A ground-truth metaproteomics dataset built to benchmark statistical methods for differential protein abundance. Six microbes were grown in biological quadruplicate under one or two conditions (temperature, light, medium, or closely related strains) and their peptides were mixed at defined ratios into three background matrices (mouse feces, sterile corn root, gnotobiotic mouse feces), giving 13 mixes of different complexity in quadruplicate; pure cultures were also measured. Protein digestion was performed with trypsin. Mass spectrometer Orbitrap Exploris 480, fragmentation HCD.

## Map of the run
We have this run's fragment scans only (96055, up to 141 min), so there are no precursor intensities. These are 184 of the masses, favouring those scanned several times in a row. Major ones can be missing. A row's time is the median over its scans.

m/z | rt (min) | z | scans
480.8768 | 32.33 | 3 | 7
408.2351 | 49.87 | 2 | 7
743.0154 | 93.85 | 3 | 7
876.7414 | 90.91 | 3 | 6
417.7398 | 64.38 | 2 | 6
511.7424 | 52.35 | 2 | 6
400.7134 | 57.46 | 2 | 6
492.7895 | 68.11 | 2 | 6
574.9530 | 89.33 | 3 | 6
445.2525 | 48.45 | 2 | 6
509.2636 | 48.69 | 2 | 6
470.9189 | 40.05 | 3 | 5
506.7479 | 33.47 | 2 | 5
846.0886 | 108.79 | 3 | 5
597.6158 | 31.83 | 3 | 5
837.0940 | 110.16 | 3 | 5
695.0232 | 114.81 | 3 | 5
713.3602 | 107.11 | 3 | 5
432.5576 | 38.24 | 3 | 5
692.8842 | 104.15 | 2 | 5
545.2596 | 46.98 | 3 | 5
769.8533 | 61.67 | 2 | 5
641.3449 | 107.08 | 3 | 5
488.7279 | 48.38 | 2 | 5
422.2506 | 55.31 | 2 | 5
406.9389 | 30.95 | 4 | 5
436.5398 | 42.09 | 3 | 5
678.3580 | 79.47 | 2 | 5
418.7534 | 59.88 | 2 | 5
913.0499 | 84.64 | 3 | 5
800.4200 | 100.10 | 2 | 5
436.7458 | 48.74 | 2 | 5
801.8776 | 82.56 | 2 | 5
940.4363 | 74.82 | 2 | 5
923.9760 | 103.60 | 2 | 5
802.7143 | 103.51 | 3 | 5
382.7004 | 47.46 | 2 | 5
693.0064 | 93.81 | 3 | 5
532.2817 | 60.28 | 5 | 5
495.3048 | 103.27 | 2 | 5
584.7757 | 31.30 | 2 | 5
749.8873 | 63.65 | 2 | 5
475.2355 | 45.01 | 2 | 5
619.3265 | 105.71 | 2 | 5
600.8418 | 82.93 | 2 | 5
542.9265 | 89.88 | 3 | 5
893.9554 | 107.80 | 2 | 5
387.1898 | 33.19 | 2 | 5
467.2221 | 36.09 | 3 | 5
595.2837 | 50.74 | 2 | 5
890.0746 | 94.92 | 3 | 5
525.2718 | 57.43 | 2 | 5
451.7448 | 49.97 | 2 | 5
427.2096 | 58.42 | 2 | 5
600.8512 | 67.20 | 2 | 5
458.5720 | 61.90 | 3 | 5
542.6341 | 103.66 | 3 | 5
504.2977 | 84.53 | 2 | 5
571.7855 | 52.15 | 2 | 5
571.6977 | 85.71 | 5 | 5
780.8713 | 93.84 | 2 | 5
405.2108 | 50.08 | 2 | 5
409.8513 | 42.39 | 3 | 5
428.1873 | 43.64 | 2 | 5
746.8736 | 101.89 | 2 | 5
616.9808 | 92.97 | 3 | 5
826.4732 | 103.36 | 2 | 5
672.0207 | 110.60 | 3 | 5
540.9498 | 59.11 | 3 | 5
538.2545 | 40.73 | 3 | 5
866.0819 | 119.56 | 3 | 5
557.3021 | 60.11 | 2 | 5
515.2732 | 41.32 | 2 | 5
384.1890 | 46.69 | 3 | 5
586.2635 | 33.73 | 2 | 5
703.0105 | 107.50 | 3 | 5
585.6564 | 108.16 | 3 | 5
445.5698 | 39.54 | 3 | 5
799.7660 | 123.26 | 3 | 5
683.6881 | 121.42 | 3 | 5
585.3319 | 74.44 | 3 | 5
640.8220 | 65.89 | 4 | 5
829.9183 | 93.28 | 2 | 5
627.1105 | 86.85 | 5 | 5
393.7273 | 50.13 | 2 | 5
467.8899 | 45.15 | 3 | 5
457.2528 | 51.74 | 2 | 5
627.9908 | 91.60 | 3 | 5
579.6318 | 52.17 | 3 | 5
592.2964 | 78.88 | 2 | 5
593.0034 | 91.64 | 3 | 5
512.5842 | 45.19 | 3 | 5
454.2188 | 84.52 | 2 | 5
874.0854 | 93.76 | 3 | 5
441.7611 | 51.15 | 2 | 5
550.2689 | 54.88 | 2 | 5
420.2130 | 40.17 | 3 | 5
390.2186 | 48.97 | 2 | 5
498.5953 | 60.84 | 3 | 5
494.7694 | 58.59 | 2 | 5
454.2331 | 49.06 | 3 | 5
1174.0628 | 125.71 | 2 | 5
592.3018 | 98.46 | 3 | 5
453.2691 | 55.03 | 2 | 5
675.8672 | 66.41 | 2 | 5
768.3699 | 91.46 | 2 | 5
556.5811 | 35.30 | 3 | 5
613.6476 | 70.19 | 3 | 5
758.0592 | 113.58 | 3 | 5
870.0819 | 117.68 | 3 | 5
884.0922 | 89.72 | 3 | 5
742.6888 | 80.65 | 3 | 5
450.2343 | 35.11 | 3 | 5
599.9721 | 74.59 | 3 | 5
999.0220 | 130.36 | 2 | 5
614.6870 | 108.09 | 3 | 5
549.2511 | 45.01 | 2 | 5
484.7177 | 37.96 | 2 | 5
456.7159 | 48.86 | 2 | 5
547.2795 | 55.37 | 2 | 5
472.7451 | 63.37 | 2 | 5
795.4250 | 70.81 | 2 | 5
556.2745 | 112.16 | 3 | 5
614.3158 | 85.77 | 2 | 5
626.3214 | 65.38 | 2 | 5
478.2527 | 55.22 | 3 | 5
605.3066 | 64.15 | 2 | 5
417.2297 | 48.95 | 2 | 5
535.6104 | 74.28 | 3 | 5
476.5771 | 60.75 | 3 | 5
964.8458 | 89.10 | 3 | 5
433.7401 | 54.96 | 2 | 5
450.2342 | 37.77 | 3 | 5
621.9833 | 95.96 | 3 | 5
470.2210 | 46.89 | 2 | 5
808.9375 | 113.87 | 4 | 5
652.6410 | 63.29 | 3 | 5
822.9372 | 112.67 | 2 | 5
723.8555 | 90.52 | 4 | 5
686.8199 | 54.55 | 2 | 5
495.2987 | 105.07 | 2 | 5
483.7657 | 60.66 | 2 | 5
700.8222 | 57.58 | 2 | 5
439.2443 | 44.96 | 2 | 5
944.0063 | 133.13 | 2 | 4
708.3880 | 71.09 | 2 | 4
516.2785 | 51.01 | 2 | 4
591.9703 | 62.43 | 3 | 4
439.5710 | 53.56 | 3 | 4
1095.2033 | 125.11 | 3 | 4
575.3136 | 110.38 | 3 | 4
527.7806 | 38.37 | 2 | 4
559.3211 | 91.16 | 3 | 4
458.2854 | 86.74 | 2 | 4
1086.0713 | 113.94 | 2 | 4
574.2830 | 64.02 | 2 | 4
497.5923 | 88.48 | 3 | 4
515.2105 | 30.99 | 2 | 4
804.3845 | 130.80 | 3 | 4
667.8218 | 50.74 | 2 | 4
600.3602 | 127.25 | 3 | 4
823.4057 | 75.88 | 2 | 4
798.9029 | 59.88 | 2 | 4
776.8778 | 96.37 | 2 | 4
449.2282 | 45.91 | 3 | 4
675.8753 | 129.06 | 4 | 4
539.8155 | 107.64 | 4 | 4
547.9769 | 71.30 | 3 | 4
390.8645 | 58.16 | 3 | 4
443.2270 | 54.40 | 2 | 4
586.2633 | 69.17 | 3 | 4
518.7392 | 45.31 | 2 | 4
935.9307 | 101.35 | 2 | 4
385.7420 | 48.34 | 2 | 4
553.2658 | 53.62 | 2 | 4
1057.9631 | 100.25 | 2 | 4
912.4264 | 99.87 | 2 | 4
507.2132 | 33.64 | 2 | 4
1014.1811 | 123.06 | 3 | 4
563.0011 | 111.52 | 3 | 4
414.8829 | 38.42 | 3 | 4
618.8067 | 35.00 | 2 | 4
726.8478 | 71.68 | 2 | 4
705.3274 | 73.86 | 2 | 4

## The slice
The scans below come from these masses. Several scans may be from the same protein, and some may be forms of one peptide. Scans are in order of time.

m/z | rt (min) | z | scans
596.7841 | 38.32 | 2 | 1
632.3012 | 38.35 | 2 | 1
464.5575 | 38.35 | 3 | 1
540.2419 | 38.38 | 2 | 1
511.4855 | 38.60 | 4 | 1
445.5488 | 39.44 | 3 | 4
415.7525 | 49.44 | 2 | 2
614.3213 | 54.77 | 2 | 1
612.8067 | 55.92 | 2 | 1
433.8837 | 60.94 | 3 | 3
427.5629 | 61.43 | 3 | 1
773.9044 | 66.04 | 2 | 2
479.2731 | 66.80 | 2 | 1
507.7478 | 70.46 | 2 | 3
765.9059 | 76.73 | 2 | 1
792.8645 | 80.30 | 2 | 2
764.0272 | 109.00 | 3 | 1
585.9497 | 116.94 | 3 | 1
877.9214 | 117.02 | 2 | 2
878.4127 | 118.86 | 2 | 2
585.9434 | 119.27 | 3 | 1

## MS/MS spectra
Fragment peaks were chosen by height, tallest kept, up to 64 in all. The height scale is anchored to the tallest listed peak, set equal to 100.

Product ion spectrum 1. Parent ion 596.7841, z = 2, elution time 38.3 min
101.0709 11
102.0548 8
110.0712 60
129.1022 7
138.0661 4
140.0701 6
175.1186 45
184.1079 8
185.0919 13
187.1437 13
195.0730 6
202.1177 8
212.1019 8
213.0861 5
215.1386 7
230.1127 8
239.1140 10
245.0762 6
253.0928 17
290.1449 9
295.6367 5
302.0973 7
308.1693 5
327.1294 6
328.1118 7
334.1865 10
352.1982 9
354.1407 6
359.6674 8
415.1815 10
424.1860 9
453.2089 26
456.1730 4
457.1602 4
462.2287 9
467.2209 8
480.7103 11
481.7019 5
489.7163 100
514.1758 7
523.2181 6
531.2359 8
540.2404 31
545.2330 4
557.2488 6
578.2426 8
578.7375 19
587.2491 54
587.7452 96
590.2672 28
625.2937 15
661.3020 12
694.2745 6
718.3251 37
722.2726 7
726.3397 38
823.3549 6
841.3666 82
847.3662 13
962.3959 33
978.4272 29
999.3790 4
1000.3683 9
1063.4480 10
Proposed sequence: LTHDTYSAER (0.99)
Source protein: Ribose-5-phosphate isomerase homolog, required for erythritol catabolism (rpiB2, Q1M4P9, Rhizobium johnstonii)
Fragment assignments: E immonium at 102.0548 | H immonium at 110.0712 | y1+ at 175.1186 | a2+ at 187.1437 | b2+ at 215.1386 | int TH at 239.1140 | int HD at 253.0928 | b3-H2O+ at 334.1865 | b3+ at 352.1982 | int THD at 354.1407 | y4+ at 462.2287 | b4+ at 467.2209 | y8-H2O++ at 480.7103 | y8++ at 489.7163 | y9-H2O++ at 531.2359 | y9++ at 540.2404 | y5+ at 625.2937 | y6+ at 726.3397 | y7-H2O+ at 823.3549 | y7+ at 841.3666 | y8+ at 978.4272

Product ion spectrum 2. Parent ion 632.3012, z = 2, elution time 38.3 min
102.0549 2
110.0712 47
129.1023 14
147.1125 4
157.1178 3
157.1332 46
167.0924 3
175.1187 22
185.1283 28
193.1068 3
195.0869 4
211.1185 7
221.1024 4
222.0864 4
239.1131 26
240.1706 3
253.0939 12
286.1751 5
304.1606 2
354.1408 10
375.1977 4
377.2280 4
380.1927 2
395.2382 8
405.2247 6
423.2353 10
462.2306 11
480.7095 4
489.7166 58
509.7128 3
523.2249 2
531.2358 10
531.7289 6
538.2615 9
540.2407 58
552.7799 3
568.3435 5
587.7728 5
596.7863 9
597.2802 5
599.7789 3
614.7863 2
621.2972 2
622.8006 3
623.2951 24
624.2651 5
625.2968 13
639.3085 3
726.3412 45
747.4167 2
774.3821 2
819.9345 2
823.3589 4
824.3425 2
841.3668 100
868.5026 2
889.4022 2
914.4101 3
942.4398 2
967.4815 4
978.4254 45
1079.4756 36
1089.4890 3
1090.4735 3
Against scan 1, this peptide measures about 71.03 Da heavier. The peaks in common include scan 1's y1+, y4+, y5+, y6+, y7+, y8+, y8++ and y9++. Moved by the same mass: that scan's b2+ to 286.1751 (b3+ here), b3+ to 423.2353 (b4+ here), b4+ to 538.2615 (b5+ here).
Proposed sequence: ALTHDTYSAER (0.99)
Source protein: Ribose-5-phosphate isomerase homolog, required for erythritol catabolism (rpiB2, Q1M4P9, Rhizobium johnstonii)
Fragment assignments: E immonium at 102.0549 | H immonium at 110.0712 | a2+ at 157.1332 | y1+ at 175.1187 | b2+ at 185.1283 | int TH-CO at 211.1185 | int TH-H2O at 221.1024 | int TH at 239.1131 | int HD at 253.0939 | b3+ at 286.1751 | y2+ at 304.1606 | int THD at 354.1408 | y3+ at 375.1977 | a4+ at 395.2382 | b4-H2O+ at 405.2247 | b4+ at 423.2353 | y4+ at 462.2306 | y8-H2O++ at 480.7095 | y8++ at 489.7166 | y9-H2O++ at 531.2358 | y9-NH3++ at 531.7289 | b5+ at 538.2615 | y9++ at 540.2407 | y10-H2O++ at 587.7728 | y10++ at 596.7863 | b6-H2O+ at 621.2972 | p-H2O++ at 623.2951 | y5+ at 625.2968 | b6+ at 639.3085 | y6+ at 726.3412 | y7-H2O+ at 823.3589 | y7-NH3+ at 824.3425 | y7+ at 841.3668 | b8+ at 889.4022 | y8+ at 978.4254 | y9+ at 1079.4756 | b10+ at 1089.4890

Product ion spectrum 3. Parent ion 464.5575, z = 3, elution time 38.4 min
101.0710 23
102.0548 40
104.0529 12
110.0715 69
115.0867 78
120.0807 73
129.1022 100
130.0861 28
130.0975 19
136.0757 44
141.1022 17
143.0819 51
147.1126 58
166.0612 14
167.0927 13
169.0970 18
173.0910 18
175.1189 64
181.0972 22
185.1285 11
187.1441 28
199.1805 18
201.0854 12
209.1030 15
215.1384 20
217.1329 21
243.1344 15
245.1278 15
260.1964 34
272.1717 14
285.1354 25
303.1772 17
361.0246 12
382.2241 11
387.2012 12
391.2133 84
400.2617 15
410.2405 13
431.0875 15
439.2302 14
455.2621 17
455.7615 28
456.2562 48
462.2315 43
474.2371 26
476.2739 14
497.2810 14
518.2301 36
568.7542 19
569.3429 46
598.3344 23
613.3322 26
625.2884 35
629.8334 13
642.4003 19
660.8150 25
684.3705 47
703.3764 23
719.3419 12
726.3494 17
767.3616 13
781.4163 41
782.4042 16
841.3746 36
Against scan 2, the neutral mass is about 128.06 Da heavier. Shared peaks include that scan's y1+, y4+, y5+, y6+ and y7+. Moved by the same mass, divided by the ion's charge: that scan's b6+ to 767.3616 (b7+ here), y10++ to 660.8150 (y11++ here).
Proposed sequence: AALTH(cam)DTYSAER (0.75)
Source protein: Ribose-5-phosphate isomerase homolog, required for erythritol catabolism (rpiB2, Q1M4P9, Rhizobium johnstonii), if the peptide is right
Fragment assignments: E immonium at 102.0548 | H immonium at 110.0715 | a2+ at 115.0867 | Y immonium at 136.0757 | b2+ at 143.0819 | y1+ at 175.1189 | y4+ at 462.2315 | y8++ at 518.2301 | y9++ at 568.7542 | y5+ at 625.2884 | y11++ at 660.8150 | y6+ at 726.3494 | b7+ at 767.3616 | y7+ at 841.3746

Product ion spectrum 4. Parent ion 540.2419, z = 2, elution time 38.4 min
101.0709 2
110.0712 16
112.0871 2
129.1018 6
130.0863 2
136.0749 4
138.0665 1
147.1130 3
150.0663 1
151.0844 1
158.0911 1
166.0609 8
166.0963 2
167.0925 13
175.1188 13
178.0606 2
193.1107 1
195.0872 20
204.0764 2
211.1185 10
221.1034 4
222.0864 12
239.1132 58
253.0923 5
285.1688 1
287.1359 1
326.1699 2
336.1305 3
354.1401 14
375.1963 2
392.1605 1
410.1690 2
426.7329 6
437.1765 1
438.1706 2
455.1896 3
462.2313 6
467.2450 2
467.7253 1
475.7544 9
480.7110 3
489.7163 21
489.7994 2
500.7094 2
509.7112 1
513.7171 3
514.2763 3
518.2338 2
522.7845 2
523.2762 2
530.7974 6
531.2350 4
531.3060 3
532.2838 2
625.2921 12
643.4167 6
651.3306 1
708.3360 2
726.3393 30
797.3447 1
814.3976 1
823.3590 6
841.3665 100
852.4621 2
Relative to scan 1, this peptide measures about 113.08 Da lighter. Shared peaks include scan 1's y1+, y4+, y5+, y6+, y7+ and y8++. Shifted by that mass: that scan's b3+ to 239.1132 (b2+ here), b4+ to 354.1401 (b3+ here).
Proposed sequence: THDTYSAER (0.99)
Source protein: Ribose-5-phosphate isomerase homolog, required for erythritol catabolism (rpiB2, Q1M4P9, Rhizobium johnstonii)
Fragment assignments: H immonium at 110.0712 | R-NH3 immonium at 112.0871 | Y immonium at 136.0749 | y1-NH3+ at 158.0911 | y1+ at 175.1188 | a2+ at 211.1185 | b2-H2O+ at 221.1034 | b2+ at 239.1132 | int HD at 253.0923 | y2-NH3+ at 287.1359 | b3-H2O+ at 336.1305 | b3+ at 354.1401 | y3+ at 375.1963 | b4-H2O+ at 437.1765 | b4+ at 455.1896 | y4+ at 462.2313 | y8-H2O++ at 480.7110 | y8++ at 489.7163 | p-H2O++ at 531.2350 | y5+ at 625.2921 | y6-H2O+ at 708.3360 | y6+ at 726.3393 | y7-H2O+ at 823.3590 | y7+ at 841.3665

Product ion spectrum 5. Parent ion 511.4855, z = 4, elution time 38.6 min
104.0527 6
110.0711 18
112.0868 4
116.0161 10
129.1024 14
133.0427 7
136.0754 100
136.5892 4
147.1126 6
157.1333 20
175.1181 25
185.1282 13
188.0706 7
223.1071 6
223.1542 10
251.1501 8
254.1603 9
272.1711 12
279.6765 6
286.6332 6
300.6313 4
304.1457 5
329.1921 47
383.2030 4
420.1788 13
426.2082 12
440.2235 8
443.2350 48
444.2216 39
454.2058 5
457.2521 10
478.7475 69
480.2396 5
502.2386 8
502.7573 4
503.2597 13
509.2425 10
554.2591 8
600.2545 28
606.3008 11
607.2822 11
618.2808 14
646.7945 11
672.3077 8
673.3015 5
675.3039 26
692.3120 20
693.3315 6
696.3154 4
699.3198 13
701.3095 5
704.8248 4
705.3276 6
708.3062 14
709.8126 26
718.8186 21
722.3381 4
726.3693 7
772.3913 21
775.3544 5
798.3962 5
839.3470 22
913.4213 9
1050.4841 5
Proposed sequence: unknown

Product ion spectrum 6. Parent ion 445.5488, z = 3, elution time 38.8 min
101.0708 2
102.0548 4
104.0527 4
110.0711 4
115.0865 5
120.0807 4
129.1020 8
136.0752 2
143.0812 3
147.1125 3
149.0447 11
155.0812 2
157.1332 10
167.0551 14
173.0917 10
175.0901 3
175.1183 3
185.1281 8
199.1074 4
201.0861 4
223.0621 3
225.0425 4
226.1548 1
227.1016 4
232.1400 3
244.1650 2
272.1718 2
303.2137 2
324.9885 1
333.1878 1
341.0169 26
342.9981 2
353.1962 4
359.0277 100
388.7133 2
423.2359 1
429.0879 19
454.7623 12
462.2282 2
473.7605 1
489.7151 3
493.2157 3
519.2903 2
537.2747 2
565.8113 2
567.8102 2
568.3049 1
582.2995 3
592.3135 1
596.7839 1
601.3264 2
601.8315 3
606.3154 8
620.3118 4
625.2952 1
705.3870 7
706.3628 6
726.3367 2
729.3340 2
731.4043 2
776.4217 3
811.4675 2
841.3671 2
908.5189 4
Relative to scan 2, this peptide measures about 71.04 Da heavier. Recurring here: scan 2's y1+, y4+, y5+, y6+, y7+, y8++ and y10++.
Proposed sequence: AALTHDTYSAER (0.90)
Source protein: Ribose-5-phosphate isomerase homolog, required for erythritol catabolism (rpiB2, Q1M4P9, Rhizobium johnstonii)
Fragment assignments: E immonium at 102.0548 | H immonium at 110.0711 | a2+ at 115.0865 | Y immonium at 136.0752 | b2+ at 143.0812 | y1+ at 175.1183 | y4+ at 462.2282 | y8++ at 489.7151 | y10++ at 596.7839 | y5+ at 625.2952 | y6+ at 726.3367 | y7+ at 841.3671

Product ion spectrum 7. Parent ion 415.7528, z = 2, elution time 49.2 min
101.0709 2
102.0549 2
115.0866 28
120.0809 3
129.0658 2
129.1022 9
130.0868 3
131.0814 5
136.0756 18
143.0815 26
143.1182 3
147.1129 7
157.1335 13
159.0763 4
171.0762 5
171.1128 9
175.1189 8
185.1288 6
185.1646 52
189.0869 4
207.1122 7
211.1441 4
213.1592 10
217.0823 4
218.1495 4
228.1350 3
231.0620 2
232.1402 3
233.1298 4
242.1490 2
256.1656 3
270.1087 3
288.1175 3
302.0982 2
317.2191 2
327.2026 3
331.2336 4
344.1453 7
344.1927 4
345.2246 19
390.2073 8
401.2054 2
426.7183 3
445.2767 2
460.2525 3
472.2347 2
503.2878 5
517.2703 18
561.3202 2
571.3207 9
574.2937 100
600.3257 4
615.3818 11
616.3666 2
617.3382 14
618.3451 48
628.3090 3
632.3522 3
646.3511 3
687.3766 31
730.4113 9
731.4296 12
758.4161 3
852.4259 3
Proposed sequence: VIGTELAK (0.99)
Source protein: Ribose-5-phosphate isomerase homolog, required for erythritol catabolism (rpiB2, Q1M4P9, Rhizobium johnstonii)
Fragment assignments: E immonium at 102.0549 | y1-H2O+ at 129.1022 | y1-NH3+ at 130.0868 | y1+ at 147.1129 | a2+ at 185.1646 | b2+ at 213.1592 | y2+ at 218.1495 | int GTE-H2O at 270.1087 | int GTE at 288.1175 | y3+ at 331.2336 | int IGTE at 401.2054 | y5+ at 561.3202 | y6+ at 618.3451 | y7+ at 731.4296
Looks chimeric with: AALGGDLGR, charge 2, m/z 415.23; its peaks: b2+ at 143.0815 | y1+ at 175.1189 | y2+ at 232.1402 | b3+ at 256.1656 | y3+ at 345.2246 | y4+ at 460.2525 | y5+ at 517.2703 | y6+ at 574.2937 | y7+ at 687.3766 | y8+ at 758.4161

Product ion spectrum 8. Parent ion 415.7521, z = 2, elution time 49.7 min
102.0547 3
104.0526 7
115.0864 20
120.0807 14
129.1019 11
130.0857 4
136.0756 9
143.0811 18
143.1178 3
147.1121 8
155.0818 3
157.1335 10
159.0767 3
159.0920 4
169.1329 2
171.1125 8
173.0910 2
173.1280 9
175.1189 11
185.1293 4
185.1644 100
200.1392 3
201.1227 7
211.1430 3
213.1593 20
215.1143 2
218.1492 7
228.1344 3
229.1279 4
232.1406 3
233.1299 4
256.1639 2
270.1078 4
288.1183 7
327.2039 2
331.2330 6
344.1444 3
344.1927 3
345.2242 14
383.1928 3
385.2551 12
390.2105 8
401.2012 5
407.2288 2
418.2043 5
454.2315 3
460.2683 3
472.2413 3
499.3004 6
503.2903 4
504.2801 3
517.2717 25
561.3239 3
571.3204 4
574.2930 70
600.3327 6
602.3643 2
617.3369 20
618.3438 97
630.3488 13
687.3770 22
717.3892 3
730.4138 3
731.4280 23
Same precursor as scan 7 and at about the same time. Shared peaks include scan 7's b2+, y1+, y2+, y3+, y5+, y6+ and y7+.
Proposed sequence: VIGTELAK (0.99)
Source protein: Ribose-5-phosphate isomerase homolog, required for erythritol catabolism (rpiB2, Q1M4P9, Rhizobium johnstonii)
Fragment assignments: E immonium at 102.0547 | y1-H2O+ at 129.1019 | y1-NH3+ at 130.0857 | int IG-CO at 143.1178 | y1+ at 147.1121 | int LA-CO at 157.1335 | int GT at 159.0767 | int IG at 171.1125 | int LA at 185.1293 | a2+ at 185.1644 | y2-H2O+ at 200.1392 | y2-NH3+ at 201.1227 | b2+ at 213.1593 | y2+ at 218.1492 | int GTE-H2O at 270.1078 | int GTE at 288.1183 | y3+ at 331.2330 | int IGTE at 401.2012 | y5+ at 561.3239 | y6-H2O+ at 600.3327 | y6+ at 618.3438 | y7+ at 731.4280
Looks chimeric with: AALGGDLGR, charge 2, m/z 415.23; its peaks: b2+ at 143.0811 | y1+ at 175.1189 | y2+ at 232.1406 | b3+ at 256.1639 | y3+ at 345.2242 | y5+ at 517.2717 | y6+ at 574.2930 | y7+ at 687.3770

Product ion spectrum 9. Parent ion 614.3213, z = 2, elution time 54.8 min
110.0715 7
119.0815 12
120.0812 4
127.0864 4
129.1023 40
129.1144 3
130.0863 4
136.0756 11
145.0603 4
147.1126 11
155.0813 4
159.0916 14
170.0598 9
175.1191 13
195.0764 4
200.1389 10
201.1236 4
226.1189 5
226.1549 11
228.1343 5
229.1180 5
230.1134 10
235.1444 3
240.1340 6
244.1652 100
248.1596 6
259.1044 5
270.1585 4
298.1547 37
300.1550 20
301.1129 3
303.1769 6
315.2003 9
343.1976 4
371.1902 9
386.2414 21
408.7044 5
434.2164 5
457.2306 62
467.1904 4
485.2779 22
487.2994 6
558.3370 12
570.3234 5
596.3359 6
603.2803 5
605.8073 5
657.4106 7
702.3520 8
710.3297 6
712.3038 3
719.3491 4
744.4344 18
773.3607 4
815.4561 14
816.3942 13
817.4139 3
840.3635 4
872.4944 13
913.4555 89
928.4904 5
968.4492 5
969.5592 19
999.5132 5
Proposed sequence: SGNPGASVAAIGAR (0.90)
Source protein: Aminoglycoside N(3)-acetyltransferase (aacC, Q1MK30, Rhizobium johnstonii)
Fragment assignments: R immonium at 129.1144 | b2+ at 145.0603 | y1+ at 175.1191 | b3+ at 259.1044 | y3+ at 303.1769 | b6-NH3+ at 467.1904 | y11++ at 485.2779 | y5+ at 487.2994 | y6+ at 558.3370 | p-NH3++ at 605.8073 | y7+ at 657.4106 | y8+ at 744.4344 | y10+ at 872.4944 | y11+ at 969.5592

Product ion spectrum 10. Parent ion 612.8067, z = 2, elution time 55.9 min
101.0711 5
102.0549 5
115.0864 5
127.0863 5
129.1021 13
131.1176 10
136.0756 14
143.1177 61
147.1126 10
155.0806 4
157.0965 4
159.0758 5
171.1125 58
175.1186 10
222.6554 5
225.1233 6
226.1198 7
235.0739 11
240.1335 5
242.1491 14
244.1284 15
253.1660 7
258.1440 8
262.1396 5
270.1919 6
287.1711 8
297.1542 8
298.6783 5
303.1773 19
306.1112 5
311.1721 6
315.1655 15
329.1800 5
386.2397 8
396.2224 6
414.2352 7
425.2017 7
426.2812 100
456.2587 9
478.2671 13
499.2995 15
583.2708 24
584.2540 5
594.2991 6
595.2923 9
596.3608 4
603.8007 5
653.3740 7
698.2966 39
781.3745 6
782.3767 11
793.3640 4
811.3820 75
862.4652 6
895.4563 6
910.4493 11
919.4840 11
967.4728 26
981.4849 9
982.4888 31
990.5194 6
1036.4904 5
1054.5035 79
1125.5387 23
Proposed sequence: VASGVIDGTYDK (0.99)
Source protein: Ribose-5-phosphate isomerase homolog, required for erythritol catabolism (rpiB2, Q1M4P9, Rhizobium johnstonii)
Fragment assignments: y1-H2O+ at 129.1021 | Y immonium at 136.0756 | a2+ at 143.1177 | y1+ at 147.1126 | int GV at 157.0965 | int AS at 159.0758 | b2+ at 171.1125 | b3-H2O+ at 240.1335 | y2-H2O+ at 244.1284 | b3+ at 258.1440 | y2+ at 262.1396 | a4+ at 287.1711 | b4-H2O+ at 297.1542 | b4+ at 315.1655 | a5+ at 386.2397 | b5-H2O+ at 396.2224 | b5+ at 414.2352 | y3+ at 425.2017 | y5+ at 583.2708 | p-H2O++ at 603.8007 | y6+ at 698.2966 | y7-H2O+ at 793.3640 | y7+ at 811.3820 | y8+ at 910.4493 | y9+ at 967.4728 | y10-H2O+ at 1036.4904 | y10+ at 1054.5035 | y11+ at 1125.5387
Looks chimeric with: IQSISTDPAYK, charge 2, m/z 611.82; its peaks: b2+ at 242.1491 | b3+ at 329.1800 | y4+ at 478.2671 | y7+ at 781.3745 | y9+ at 981.4849

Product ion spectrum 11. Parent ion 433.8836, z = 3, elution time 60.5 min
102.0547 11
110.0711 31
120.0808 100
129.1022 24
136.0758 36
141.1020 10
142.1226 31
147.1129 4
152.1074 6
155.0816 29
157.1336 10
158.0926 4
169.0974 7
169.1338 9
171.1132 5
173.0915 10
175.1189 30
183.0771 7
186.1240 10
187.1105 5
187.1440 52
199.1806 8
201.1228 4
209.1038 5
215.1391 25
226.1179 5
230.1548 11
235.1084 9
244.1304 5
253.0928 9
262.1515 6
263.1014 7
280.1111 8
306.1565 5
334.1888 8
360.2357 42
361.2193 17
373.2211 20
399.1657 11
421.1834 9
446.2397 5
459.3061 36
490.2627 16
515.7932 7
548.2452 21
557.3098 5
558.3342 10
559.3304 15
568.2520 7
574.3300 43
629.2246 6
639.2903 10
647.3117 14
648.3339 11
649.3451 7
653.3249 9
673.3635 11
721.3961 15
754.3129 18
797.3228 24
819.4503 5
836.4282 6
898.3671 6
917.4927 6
Proposed sequence: ERFDVYEVSR (0.95)
Source protein: Ribose-5-phosphate isomerase homolog, required for erythritol catabolism (rpiB2, Q1M4P9, Rhizobium johnstonii)
Fragment assignments: a1+ at 102.0547 | F immonium at 120.0808 | Y immonium at 136.0758 | y1-NH3+ at 158.0926 | y1+ at 175.1189 | y2+ at 262.1515 | y3+ at 361.2193 | y4+ at 490.2627 | b4+ at 548.2452 | b5+ at 647.3117 | y5+ at 653.3249
Looks chimeric with: ITPAHDFNDFDVGKR, charge 4, m/z 433.72; its peaks: b2+ at 215.1391 | y3+ at 360.2357 | y4+ at 459.3061 | y5+ at 574.3300 | y6+ at 721.3961 | y7+ at 836.4282

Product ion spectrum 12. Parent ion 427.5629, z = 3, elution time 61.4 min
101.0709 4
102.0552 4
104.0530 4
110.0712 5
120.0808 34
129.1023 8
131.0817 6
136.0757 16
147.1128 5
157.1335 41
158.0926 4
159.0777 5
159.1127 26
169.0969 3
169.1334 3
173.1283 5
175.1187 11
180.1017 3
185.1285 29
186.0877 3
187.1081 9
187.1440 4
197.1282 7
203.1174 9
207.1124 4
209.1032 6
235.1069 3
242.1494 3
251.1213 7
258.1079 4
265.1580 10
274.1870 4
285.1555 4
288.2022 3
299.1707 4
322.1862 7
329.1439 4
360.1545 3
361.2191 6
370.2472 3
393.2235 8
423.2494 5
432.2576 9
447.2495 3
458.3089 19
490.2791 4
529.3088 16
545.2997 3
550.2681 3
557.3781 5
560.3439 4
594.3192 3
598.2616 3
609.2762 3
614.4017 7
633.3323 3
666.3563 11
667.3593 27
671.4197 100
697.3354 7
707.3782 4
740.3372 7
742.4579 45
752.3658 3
Proposed sequence: AHIAPFDPAVSR (0.98)
Source protein: Aminoglycoside N(3)-acetyltransferase (aacC, Q1MK30, Rhizobium johnstonii)
Fragment assignments: H immonium at 110.0712 | F immonium at 120.0808 | y1-NH3+ at 158.0926 | y1+ at 175.1187 | b2+ at 209.1032 | y5++ at 265.1580 | b3+ at 322.1862 | y3+ at 361.2191 | b4+ at 393.2235 | y4+ at 432.2576 | b5+ at 490.2791 | y5+ at 529.3088 | b7+ at 752.3658
Looks chimeric with: LAGGVAVIR, charge 2, m/z 428.27; its peaks: b2+ at 185.1285 | b3+ at 242.1494 | y2+ at 288.2022 | b4+ at 299.1707 | y4+ at 458.3089 | y5+ at 557.3781 | y6+ at 614.4017 | y7+ at 671.4197 | y8+ at 742.4579

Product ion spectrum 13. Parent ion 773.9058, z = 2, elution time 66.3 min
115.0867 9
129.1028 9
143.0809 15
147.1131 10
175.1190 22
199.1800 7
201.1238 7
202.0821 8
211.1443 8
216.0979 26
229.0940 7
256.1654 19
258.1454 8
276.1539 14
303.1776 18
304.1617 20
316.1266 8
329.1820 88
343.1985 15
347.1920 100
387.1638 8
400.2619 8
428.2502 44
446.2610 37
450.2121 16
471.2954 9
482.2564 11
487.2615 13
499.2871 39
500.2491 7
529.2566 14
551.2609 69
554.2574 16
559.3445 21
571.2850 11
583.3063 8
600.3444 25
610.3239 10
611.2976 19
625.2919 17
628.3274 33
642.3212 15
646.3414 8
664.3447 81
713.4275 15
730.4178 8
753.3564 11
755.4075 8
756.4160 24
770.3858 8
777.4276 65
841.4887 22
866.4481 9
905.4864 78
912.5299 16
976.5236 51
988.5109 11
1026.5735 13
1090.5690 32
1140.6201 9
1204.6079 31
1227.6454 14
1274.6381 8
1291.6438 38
Proposed sequence: AALSNNAQIITM(ox)GAR (0.99)
Source protein: Ribose-5-phosphate isomerase homolog, required for erythritol catabolism (rpiB2, Q1M4P9, Rhizobium johnstonii)
Fragment assignments: a2+ at 115.0867 | b2+ at 143.0809 | y1+ at 175.1190 | int LS at 201.1238 | int SN at 202.0821 | int NN at 229.0940 | b3+ at 256.1654 | y3+ at 303.1776 | int SNN at 316.1266 | b4+ at 343.1985 | int SNNA at 387.1638 | y4+ at 450.2121 | y5-CH4SO+ at 487.2615 | y5+ at 551.2609 | b6-NH3+ at 554.2574 | b6+ at 571.2850 | y6-CH4SO+ at 600.3444 | b7-NH3+ at 625.2919 | b7+ at 642.3212 | y6+ at 664.3447 | y7-CH4SO+ at 713.4275 | b8-NH3+ at 753.3564 | b8+ at 770.3858 | y7+ at 777.4276 | y8-CH4SO+ at 841.4887 | y8+ at 905.4864 | y9-CH4SO+ at 912.5299 | y9+ at 976.5236 | y10-CH4SO+ at 1026.5735 | y10+ at 1090.5690 | y11+ at 1204.6079 | y12-CH4SO+ at 1227.6454 | y12+ at 1291.6438

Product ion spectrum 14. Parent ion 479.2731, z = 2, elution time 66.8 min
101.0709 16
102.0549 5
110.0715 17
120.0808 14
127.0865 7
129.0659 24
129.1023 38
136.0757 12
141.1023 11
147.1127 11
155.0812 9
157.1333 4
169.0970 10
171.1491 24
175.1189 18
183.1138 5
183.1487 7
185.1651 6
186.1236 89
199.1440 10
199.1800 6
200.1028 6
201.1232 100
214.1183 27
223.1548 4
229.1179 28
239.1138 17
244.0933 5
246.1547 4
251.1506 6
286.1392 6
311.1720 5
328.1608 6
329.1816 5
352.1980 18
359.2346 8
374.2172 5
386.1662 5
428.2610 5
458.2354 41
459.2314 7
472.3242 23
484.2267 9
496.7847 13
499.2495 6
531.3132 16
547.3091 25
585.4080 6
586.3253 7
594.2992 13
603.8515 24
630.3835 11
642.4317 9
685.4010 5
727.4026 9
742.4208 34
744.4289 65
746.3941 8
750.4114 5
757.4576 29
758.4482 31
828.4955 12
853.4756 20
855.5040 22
Proposed sequence: unassigned
Seems to contain ions of: DLLTHLGVKPGER, charge 3, m/z 478.94; its peaks: y1+ at 175.1189 | b2+ at 229.1179 | y4+ at 458.2354 | y6+ at 685.4010 | y7+ at 742.4208 | b7+ at 750.4114 | y8+ at 855.5040

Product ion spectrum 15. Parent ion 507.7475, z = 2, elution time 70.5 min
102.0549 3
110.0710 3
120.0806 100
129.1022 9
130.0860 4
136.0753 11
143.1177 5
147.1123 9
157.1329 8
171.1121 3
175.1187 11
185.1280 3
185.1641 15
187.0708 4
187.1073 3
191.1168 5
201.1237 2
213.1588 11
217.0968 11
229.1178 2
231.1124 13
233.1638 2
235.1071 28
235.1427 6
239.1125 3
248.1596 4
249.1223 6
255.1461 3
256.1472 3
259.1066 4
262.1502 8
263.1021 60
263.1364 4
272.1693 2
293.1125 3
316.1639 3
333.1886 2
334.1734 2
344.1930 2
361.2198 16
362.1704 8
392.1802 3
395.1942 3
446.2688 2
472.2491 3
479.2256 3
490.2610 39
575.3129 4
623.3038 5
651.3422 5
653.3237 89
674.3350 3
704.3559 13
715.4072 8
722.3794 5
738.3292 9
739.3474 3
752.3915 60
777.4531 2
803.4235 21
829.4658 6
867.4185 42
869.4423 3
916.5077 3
Relative to scan 11, the neutral mass is about 285.15 Da lighter. Recurring here: that scan's y1+, y2+, y3+, y4+ and y5+. Shifted by that mass: that scan's b4+ to 263.1021 (b2+ here), b5+ to 362.1704 (b3+ here).
Proposed sequence: FDVYEVSR (0.99)
Source protein: Ribose-5-phosphate isomerase homolog, required for erythritol catabolism (rpiB2, Q1M4P9, Rhizobium johnstonii)
Fragment assignments: E immonium at 102.0549 | F immonium at 120.0806 | Y immonium at 136.0753 | y1+ at 175.1187 | int VS at 187.1073 | int EV-CO at 201.1237 | int EV at 229.1178 | a2+ at 235.1071 | int VY-CO at 235.1427 | y2+ at 262.1502 | b2+ at 263.1021 | int VY at 263.1364 | int YE at 293.1125 | a3+ at 334.1734 | y3-NH3+ at 344.1930 | y3+ at 361.2198 | b3+ at 362.1704 | int VYE at 392.1802 | y4-H2O+ at 472.2491 | y4+ at 490.2610 | y5+ at 653.3237 | y6+ at 752.3915 | y7+ at 867.4185
Looks chimeric with: VLVEELASR, charge 2, m/z 508.29; its peaks: b2+ at 213.1588 | y3+ at 333.1886 | y4+ at 446.2688 | y5+ at 575.3129 | y6+ at 704.3559 | y7+ at 803.4235 | y8+ at 916.5077

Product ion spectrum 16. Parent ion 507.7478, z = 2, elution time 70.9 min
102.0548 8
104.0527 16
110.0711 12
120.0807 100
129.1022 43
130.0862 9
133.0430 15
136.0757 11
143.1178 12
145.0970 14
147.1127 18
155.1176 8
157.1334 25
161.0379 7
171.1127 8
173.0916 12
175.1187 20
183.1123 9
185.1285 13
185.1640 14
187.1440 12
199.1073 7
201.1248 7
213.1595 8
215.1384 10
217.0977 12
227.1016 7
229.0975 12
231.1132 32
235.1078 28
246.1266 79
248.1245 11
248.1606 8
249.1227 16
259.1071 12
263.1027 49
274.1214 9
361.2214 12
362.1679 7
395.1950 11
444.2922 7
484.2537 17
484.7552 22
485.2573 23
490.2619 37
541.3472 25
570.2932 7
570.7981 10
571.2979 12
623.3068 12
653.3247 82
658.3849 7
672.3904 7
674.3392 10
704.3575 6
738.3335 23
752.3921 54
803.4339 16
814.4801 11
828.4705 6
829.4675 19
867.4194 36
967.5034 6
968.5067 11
Same precursor as scan 15 and at about the same time. Recurring here: that scan's b2+, b3+, y1+, y3+, y4+, y5+, y6+ and y7+.
Proposed sequence: FDVYEVSR (0.99)
Source protein: Ribose-5-phosphate isomerase homolog, required for erythritol catabolism (rpiB2, Q1M4P9, Rhizobium johnstonii)
Fragment assignments: E immonium at 102.0548 | F immonium at 120.0807 | Y immonium at 136.0757 | y1+ at 175.1187 | a2+ at 235.1078 | b2+ at 263.1027 | y3+ at 361.2214 | b3+ at 362.1679 | y4+ at 490.2619 | y5+ at 653.3247 | y6+ at 752.3921 | y7+ at 867.4194

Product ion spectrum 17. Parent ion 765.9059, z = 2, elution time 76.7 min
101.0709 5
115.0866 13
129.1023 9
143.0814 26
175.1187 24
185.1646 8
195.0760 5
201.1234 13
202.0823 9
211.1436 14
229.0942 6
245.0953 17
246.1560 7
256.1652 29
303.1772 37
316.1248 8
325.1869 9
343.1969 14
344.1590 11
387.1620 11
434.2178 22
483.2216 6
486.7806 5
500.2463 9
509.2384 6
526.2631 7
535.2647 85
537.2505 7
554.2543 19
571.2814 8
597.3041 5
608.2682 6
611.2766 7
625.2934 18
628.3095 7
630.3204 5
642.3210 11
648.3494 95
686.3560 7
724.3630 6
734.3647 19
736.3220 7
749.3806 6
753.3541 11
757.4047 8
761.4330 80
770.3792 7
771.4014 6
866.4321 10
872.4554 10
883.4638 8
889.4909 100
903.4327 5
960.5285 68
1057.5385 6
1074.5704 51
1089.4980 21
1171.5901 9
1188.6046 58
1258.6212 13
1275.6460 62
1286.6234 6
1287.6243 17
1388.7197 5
Relative to scan 13, this peptide measures about 16.00 Da lighter. Shared peaks include that scan's b2+, b3+, b4+, b6+, b7+, b8+, y1+ and y3+. Moved by the same mass: scan 13's y4+ to 434.2178, y5+ to 535.2647, y6+ to 648.3494, y7+ to 761.4330, y8+ to 889.4909.
Proposed sequence: AALSNNAQIITMGAR (0.99)
Source protein: Ribose-5-phosphate isomerase homolog, required for erythritol catabolism (rpiB2, Q1M4P9, Rhizobium johnstonii)
Fragment assignments: Q immonium at 101.0709 | a2+ at 115.0866 | b2+ at 143.0814 | y1+ at 175.1187 | int LS at 201.1234 | int SN at 202.0823 | int NN at 229.0942 | y2+ at 246.1560 | b3+ at 256.1652 | y3+ at 303.1772 | int SNN at 316.1248 | b4-H2O+ at 325.1869 | b4+ at 343.1969 | int SNNA at 387.1620 | y4+ at 434.2178 | y5+ at 535.2647 | b6-NH3+ at 554.2543 | b6+ at 571.2814 | b7-NH3+ at 625.2934 | b7+ at 642.3210 | y6+ at 648.3494 | y13-NH3++ at 686.3560 | b8-NH3+ at 753.3541 | y7+ at 761.4330 | b8+ at 770.3792 | b9-NH3+ at 866.4321 | b9+ at 883.4638 | y8+ at 889.4909 | y9+ at 960.5285 | y10-NH3+ at 1057.5385 | y10+ at 1074.5704 | y11-NH3+ at 1171.5901 | y11+ at 1188.6046 | y12-NH3+ at 1258.6212 | y12+ at 1275.6460 | y13+ at 1388.7197

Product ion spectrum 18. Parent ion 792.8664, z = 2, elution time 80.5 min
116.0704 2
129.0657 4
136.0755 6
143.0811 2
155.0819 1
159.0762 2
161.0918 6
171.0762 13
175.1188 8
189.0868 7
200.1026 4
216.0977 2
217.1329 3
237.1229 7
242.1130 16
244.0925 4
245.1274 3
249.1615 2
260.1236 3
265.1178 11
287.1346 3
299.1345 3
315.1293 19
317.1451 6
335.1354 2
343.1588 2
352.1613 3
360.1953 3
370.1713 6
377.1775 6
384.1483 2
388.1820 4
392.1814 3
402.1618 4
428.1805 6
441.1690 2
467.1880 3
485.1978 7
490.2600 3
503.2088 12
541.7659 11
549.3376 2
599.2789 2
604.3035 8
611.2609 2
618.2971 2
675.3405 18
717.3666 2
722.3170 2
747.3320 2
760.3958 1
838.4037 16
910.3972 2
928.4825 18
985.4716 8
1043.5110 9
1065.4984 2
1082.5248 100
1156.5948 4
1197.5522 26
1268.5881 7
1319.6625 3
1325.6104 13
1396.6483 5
Proposed sequence: TSAGADPFYANLSDR (0.99)
Source protein: Ribose-5-phosphate isomerase homolog, required for erythritol catabolism (rpiB2, Q1M4P9, Rhizobium johnstonii)
Fragment assignments: int AG at 129.0657 | Y immonium at 136.0755 | int SA at 159.0762 | a2+ at 161.0918 | b2-H2O+ at 171.0762 | y1+ at 175.1188 | b2+ at 189.0868 | int AGA at 200.1026 | int SAG at 216.0977 | int PF-CO at 217.1329 | b3-H2O+ at 242.1130 | int GAD at 244.0925 | int PF at 245.1274 | b3+ at 260.1236 | int SAGA at 287.1346 | b4-H2O+ at 299.1345 | int AGAD at 315.1293 | b4+ at 317.1451 | b5-H2O+ at 370.1713 | y3+ at 377.1775 | b5+ at 388.1820 | b6-H2O+ at 485.1978 | y4+ at 490.2600 | b6+ at 503.2088 | y9++ at 541.7659 | y10++ at 599.2789 | y5+ at 604.3035 | y6+ at 675.3405 | b8+ at 747.3320 | y7+ at 838.4037 | b9+ at 910.3972 | y8+ at 985.4716 | y9-NH3+ at 1065.4984 | y9+ at 1082.5248 | y10+ at 1197.5522 | y11+ at 1268.5881 | y12+ at 1325.6104 | y13+ at 1396.6483

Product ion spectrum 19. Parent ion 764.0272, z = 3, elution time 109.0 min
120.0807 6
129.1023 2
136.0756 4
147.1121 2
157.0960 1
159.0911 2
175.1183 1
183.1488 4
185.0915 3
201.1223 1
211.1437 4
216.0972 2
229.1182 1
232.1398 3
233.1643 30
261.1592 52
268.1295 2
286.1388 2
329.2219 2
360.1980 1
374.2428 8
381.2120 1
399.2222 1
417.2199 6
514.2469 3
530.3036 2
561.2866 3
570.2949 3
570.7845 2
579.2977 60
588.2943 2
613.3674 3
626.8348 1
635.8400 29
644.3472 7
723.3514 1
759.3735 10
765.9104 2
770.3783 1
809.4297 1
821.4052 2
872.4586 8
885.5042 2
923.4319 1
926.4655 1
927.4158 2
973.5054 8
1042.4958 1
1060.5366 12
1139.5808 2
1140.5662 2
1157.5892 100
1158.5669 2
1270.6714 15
Proposed sequence: no confident match

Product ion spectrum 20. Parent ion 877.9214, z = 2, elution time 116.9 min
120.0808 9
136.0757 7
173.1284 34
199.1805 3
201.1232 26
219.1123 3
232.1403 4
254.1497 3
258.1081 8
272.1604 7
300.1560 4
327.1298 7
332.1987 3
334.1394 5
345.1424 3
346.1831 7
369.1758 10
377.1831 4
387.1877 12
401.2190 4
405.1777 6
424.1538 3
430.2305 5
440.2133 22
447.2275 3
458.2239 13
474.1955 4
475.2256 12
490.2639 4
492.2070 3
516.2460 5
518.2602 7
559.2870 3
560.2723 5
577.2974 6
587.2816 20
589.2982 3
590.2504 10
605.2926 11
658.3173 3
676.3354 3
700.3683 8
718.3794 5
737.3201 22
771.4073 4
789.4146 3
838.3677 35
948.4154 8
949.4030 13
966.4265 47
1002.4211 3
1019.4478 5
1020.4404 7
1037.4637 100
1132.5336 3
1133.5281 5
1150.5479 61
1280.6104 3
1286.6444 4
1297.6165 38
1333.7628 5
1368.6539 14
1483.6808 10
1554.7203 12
Proposed sequence: SIADAFLAQTFDENGR (0.99)
Source protein: Ribose-5-phosphate isomerase homolog, required for erythritol catabolism (rpiB2, Q1M4P9, Rhizobium johnstonii)
Fragment assignments: F immonium at 120.0808 | a2+ at 173.1284 | b2+ at 201.1232 | int AF at 219.1123 | y2+ at 232.1403 | b3-H2O+ at 254.1497 | int ADA at 258.1081 | b3+ at 272.1604 | int IAD at 300.1560 | int AFL at 332.1987 | int DAF at 334.1394 | y3+ at 346.1831 | b4-H2O+ at 369.1758 | int QTF at 377.1831 | b4+ at 387.1877 | int ADAF at 405.1777 | a5+ at 430.2305 | b5-H2O+ at 440.2133 | b5+ at 458.2239 | y4+ at 475.2256 | int QTFD at 492.2070 | a6+ at 577.2974 | b6-H2O+ at 587.2816 | y5+ at 590.2504 | b6+ at 605.2926 | b7-H2O+ at 700.3683 | b7+ at 718.3794 | y6+ at 737.3201 | b8-H2O+ at 771.4073 | b8+ at 789.4146 | y7+ at 838.3677 | y8-H2O+ at 948.4154 | y8-NH3+ at 949.4030 | y8+ at 966.4265 | y9-H2O+ at 1019.4478 | y9-NH3+ at 1020.4404 | y9+ at 1037.4637 | y10-H2O+ at 1132.5336 | y10-NH3+ at 1133.5281 | y10+ at 1150.5479 | b12+ at 1280.6104 | y11+ at 1297.6165 | y12+ at 1368.6539 | y13+ at 1483.6808 | y14+ at 1554.7203

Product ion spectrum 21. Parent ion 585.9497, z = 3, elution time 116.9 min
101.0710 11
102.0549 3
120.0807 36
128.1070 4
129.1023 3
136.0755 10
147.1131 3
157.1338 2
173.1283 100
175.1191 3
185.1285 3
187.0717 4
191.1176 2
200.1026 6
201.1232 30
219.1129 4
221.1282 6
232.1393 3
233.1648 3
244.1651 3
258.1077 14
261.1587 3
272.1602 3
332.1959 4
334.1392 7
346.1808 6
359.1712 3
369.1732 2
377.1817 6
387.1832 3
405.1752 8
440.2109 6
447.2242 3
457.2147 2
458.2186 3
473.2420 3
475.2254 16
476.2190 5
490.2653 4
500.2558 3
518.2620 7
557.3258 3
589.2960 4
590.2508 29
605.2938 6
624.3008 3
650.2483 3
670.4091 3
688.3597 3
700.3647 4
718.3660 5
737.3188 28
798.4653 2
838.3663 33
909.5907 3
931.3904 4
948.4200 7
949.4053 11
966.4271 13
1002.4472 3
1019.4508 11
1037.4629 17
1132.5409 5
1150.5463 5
Proposed sequence: SIADAFLAQTFDENGR as its M+1 isotope (0.99)
Source protein: Ribose-5-phosphate isomerase homolog, required for erythritol catabolism (rpiB2, Q1M4P9, Rhizobium johnstonii)
Fragment assignments: Q immonium at 101.0710 | E immonium at 102.0549 | F immonium at 120.0807 | int IA-CO at 157.1338 | a2+ at 173.1283 | y1+ at 175.1191 | int IA at 185.1285 | int AD at 187.0717 | int AF-CO at 191.1176 | int AQ at 200.1026 | b2+ at 201.1232 | int AF at 219.1129 | y2+ at 232.1393 | int FL-CO at 233.1648 | a3+ at 244.1651 | int ADA at 258.1077 | int FL at 261.1587 | b3+ at 272.1602 | int AFL at 332.1959 | int DAF at 334.1392 | y3+ at 346.1808 | int QTF-H2O at 359.1712 | b4-H2O+ at 369.1732 | int QTF at 377.1817 | b4+ at 387.1832 | int ADAF at 405.1752 | b5-H2O+ at 440.2109 | int DAFL at 447.2242 | y4-H2O+ at 457.2147 | b5+ at 458.2186 | y4+ at 475.2254 | y5+ at 590.2508 | b6+ at 605.2938 | b7-H2O+ at 700.3647 | b7+ at 718.3660 | y6+ at 737.3188 | y7+ at 838.3663 | y8-H2O+ at 948.4200 | y8-NH3+ at 949.4053 | y8+ at 966.4271 | y9-H2O+ at 1019.4508 | y9+ at 1037.4629 | y10-H2O+ at 1132.5409 | y10+ at 1150.5463

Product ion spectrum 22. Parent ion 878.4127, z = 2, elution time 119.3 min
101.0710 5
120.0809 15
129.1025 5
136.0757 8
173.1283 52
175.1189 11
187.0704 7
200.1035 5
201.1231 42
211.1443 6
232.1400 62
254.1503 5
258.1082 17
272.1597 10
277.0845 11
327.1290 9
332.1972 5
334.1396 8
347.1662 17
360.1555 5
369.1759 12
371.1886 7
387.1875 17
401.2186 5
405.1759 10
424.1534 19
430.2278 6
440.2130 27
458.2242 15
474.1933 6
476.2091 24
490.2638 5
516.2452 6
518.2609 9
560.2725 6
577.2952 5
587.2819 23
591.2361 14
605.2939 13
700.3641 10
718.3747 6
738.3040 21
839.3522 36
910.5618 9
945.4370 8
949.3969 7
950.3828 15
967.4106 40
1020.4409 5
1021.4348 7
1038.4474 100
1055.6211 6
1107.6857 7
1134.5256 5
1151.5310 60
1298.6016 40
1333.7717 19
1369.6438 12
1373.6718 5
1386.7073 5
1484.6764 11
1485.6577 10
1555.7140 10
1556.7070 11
Compared with scan 20, this peptide measures about 0.98 Da heavier. Shared peaks include that scan's b2+, b3+, b4+, b5+, b6+, b7+ and y2+. Shifted by that mass: that scan's y3+ to 347.1662, y4+ to 476.2091, y5+ to 591.2361, y6+ to 738.3040, y7+ to 839.3522.
Proposed sequence: SIADAFLAQTFDEN(deam)GR (0.99)
Source protein: Ribose-5-phosphate isomerase homolog, required for erythritol catabolism (rpiB2, Q1M4P9, Rhizobium johnstonii)
Fragment assignments: Q immonium at 101.0710 | F immonium at 120.0809 | a2+ at 173.1283 | y1+ at 175.1189 | int AD at 187.0704 | int AQ at 200.1035 | b2+ at 201.1231 | y2+ at 232.1400 | b3-H2O+ at 254.1503 | int ADA at 258.1082 | b3+ at 272.1597 | int AFL at 332.1972 | int DAF at 334.1396 | y3+ at 347.1662 | b4-H2O+ at 369.1759 | b4+ at 387.1875 | int ADAF at 405.1759 | a5+ at 430.2278 | b5-H2O+ at 440.2130 | b5+ at 458.2242 | y4+ at 476.2091 | a6+ at 577.2952 | b6-H2O+ at 587.2819 | y5+ at 591.2361 | b6+ at 605.2939 | b7-H2O+ at 700.3641 | b7+ at 718.3747 | y6+ at 738.3040 | y7+ at 839.3522 | y8-H2O+ at 949.3969 | y8-NH3+ at 950.3828 | y8+ at 967.4106 | y9-H2O+ at 1020.4409 | y9+ at 1038.4474 | y10+ at 1151.5310 | y11+ at 1298.6016 | y12+ at 1369.6438 | y13+ at 1484.6764 | y14+ at 1555.7140 | y14+ iso1 at 1556.7070

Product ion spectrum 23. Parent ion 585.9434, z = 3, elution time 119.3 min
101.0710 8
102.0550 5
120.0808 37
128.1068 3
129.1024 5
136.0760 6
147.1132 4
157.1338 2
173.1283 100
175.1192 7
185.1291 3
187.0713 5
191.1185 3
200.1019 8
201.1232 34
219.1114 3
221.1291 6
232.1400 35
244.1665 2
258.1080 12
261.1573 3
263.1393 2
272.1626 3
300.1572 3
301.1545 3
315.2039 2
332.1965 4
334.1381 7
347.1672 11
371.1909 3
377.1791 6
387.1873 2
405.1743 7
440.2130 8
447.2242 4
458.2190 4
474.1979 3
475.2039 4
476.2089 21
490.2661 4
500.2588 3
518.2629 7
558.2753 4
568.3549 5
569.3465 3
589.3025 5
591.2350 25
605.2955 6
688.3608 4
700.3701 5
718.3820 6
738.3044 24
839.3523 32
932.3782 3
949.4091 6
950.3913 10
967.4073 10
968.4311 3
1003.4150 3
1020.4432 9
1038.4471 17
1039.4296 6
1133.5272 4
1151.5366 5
The same neutral mass as scan 22, at another charge and at about the same time. The peaks in common include that scan's y3+, y4+, y5+, y6+, y7+, y8+, y9+ and y10+.
Proposed sequence: SIADAFLAQTFDEN(deam)GR (0.99)
Source protein: Ribose-5-phosphate isomerase homolog, required for erythritol catabolism (rpiB2, Q1M4P9, Rhizobium johnstonii)
Fragment assignments: Q immonium at 101.0710 | E immonium at 102.0550 | F immonium at 120.0808 | int IA-CO at 157.1338 | a2+ at 173.1283 | y1+ at 175.1192 | int IA at 185.1291 | int AD at 187.0713 | int AF-CO at 191.1185 | int AQ at 200.1019 | b2+ at 201.1232 | int AF at 219.1114 | y2+ at 232.1400 | a3+ at 244.1665 | int ADA at 258.1080 | int FL at 261.1573 | b3+ at 272.1626 | int IAD at 300.1572 | int AFL at 332.1965 | int DAF at 334.1381 | y3+ at 347.1672 | int IADA at 371.1909 | int QTF at 377.1791 | b4+ at 387.1873 | int ADAF at 405.1743 | b5-H2O+ at 440.2130 | int DAFL at 447.2242 | b5+ at 458.2190 | y8-H2O++ at 475.2039 | y4+ at 476.2089 | y5+ at 591.2350 | b6+ at 605.2955 | b7-H2O+ at 700.3701 | b7+ at 718.3820 | y6+ at 738.3044 | y7+ at 839.3523 | y8-H2O+ at 949.4091 | y8-NH3+ at 950.3913 | y8+ at 967.4073 | y9-H2O+ at 1020.4432 | y9+ at 1038.4471 | y10-H2O+ at 1133.5272 | y10+ at 1151.5366

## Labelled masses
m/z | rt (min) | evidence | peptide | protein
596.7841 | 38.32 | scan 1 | LTHDTYSAER | rpiB2
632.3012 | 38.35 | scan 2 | ALTHDTYSAER | rpiB2
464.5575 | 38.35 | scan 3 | AALTH(cam)DTYSAER (uncertain) | rpiB2, if the peptide is right
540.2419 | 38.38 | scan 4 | THDTYSAER | rpiB2
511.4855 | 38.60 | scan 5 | not assigned | -
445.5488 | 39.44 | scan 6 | AALTHDTYSAER | rpiB2
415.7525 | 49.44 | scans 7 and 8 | VIGTELAK | rpiB2
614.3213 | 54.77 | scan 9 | SGNPGASVAAIGAR | aacC
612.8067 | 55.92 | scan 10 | VASGVIDGTYDK | rpiB2
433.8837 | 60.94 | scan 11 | ERFDVYEVSR | rpiB2
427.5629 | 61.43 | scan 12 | AHIAPFDPAVSR | aacC
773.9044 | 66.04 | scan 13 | AALSNNAQIITM(ox)GAR | rpiB2
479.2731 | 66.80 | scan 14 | not assigned | -
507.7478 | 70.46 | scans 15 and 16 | FDVYEVSR | rpiB2
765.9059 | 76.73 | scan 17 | AALSNNAQIITMGAR | rpiB2
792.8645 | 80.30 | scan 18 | TSAGADPFYANLSDR | rpiB2
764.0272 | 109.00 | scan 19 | not assigned | -
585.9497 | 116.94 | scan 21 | SIADAFLAQTFDENGR as its M+1 isotope | rpiB2
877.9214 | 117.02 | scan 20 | SIADAFLAQTFDENGR | rpiB2
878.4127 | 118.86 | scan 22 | SIADAFLAQTFDEN(deam)GR | rpiB2
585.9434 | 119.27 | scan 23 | SIADAFLAQTFDEN(deam)GR | rpiB2

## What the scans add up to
- Scans 1, 2, 4, 6, 7, 8, 10, 11, 13, 15, 16, 17, 18, 20, 21, 22 and 23: 11 peptides of Ribose-5-phosphate isomerase homolog, required for erythritol catabolism (rpiB2, Q1M4P9, Rhizobium johnstonii). These scans cover residues 24-60 and 83-133 of its 151 residues. Scan 3 may belong here too.
- Scans 9 and 12: 2 peptides of Aminoglycoside N(3)-acetyltransferase (aacC, Q1MK30, Rhizobium johnstonii). These scans cover residues 86-97 and 118-131 of its 271 residues.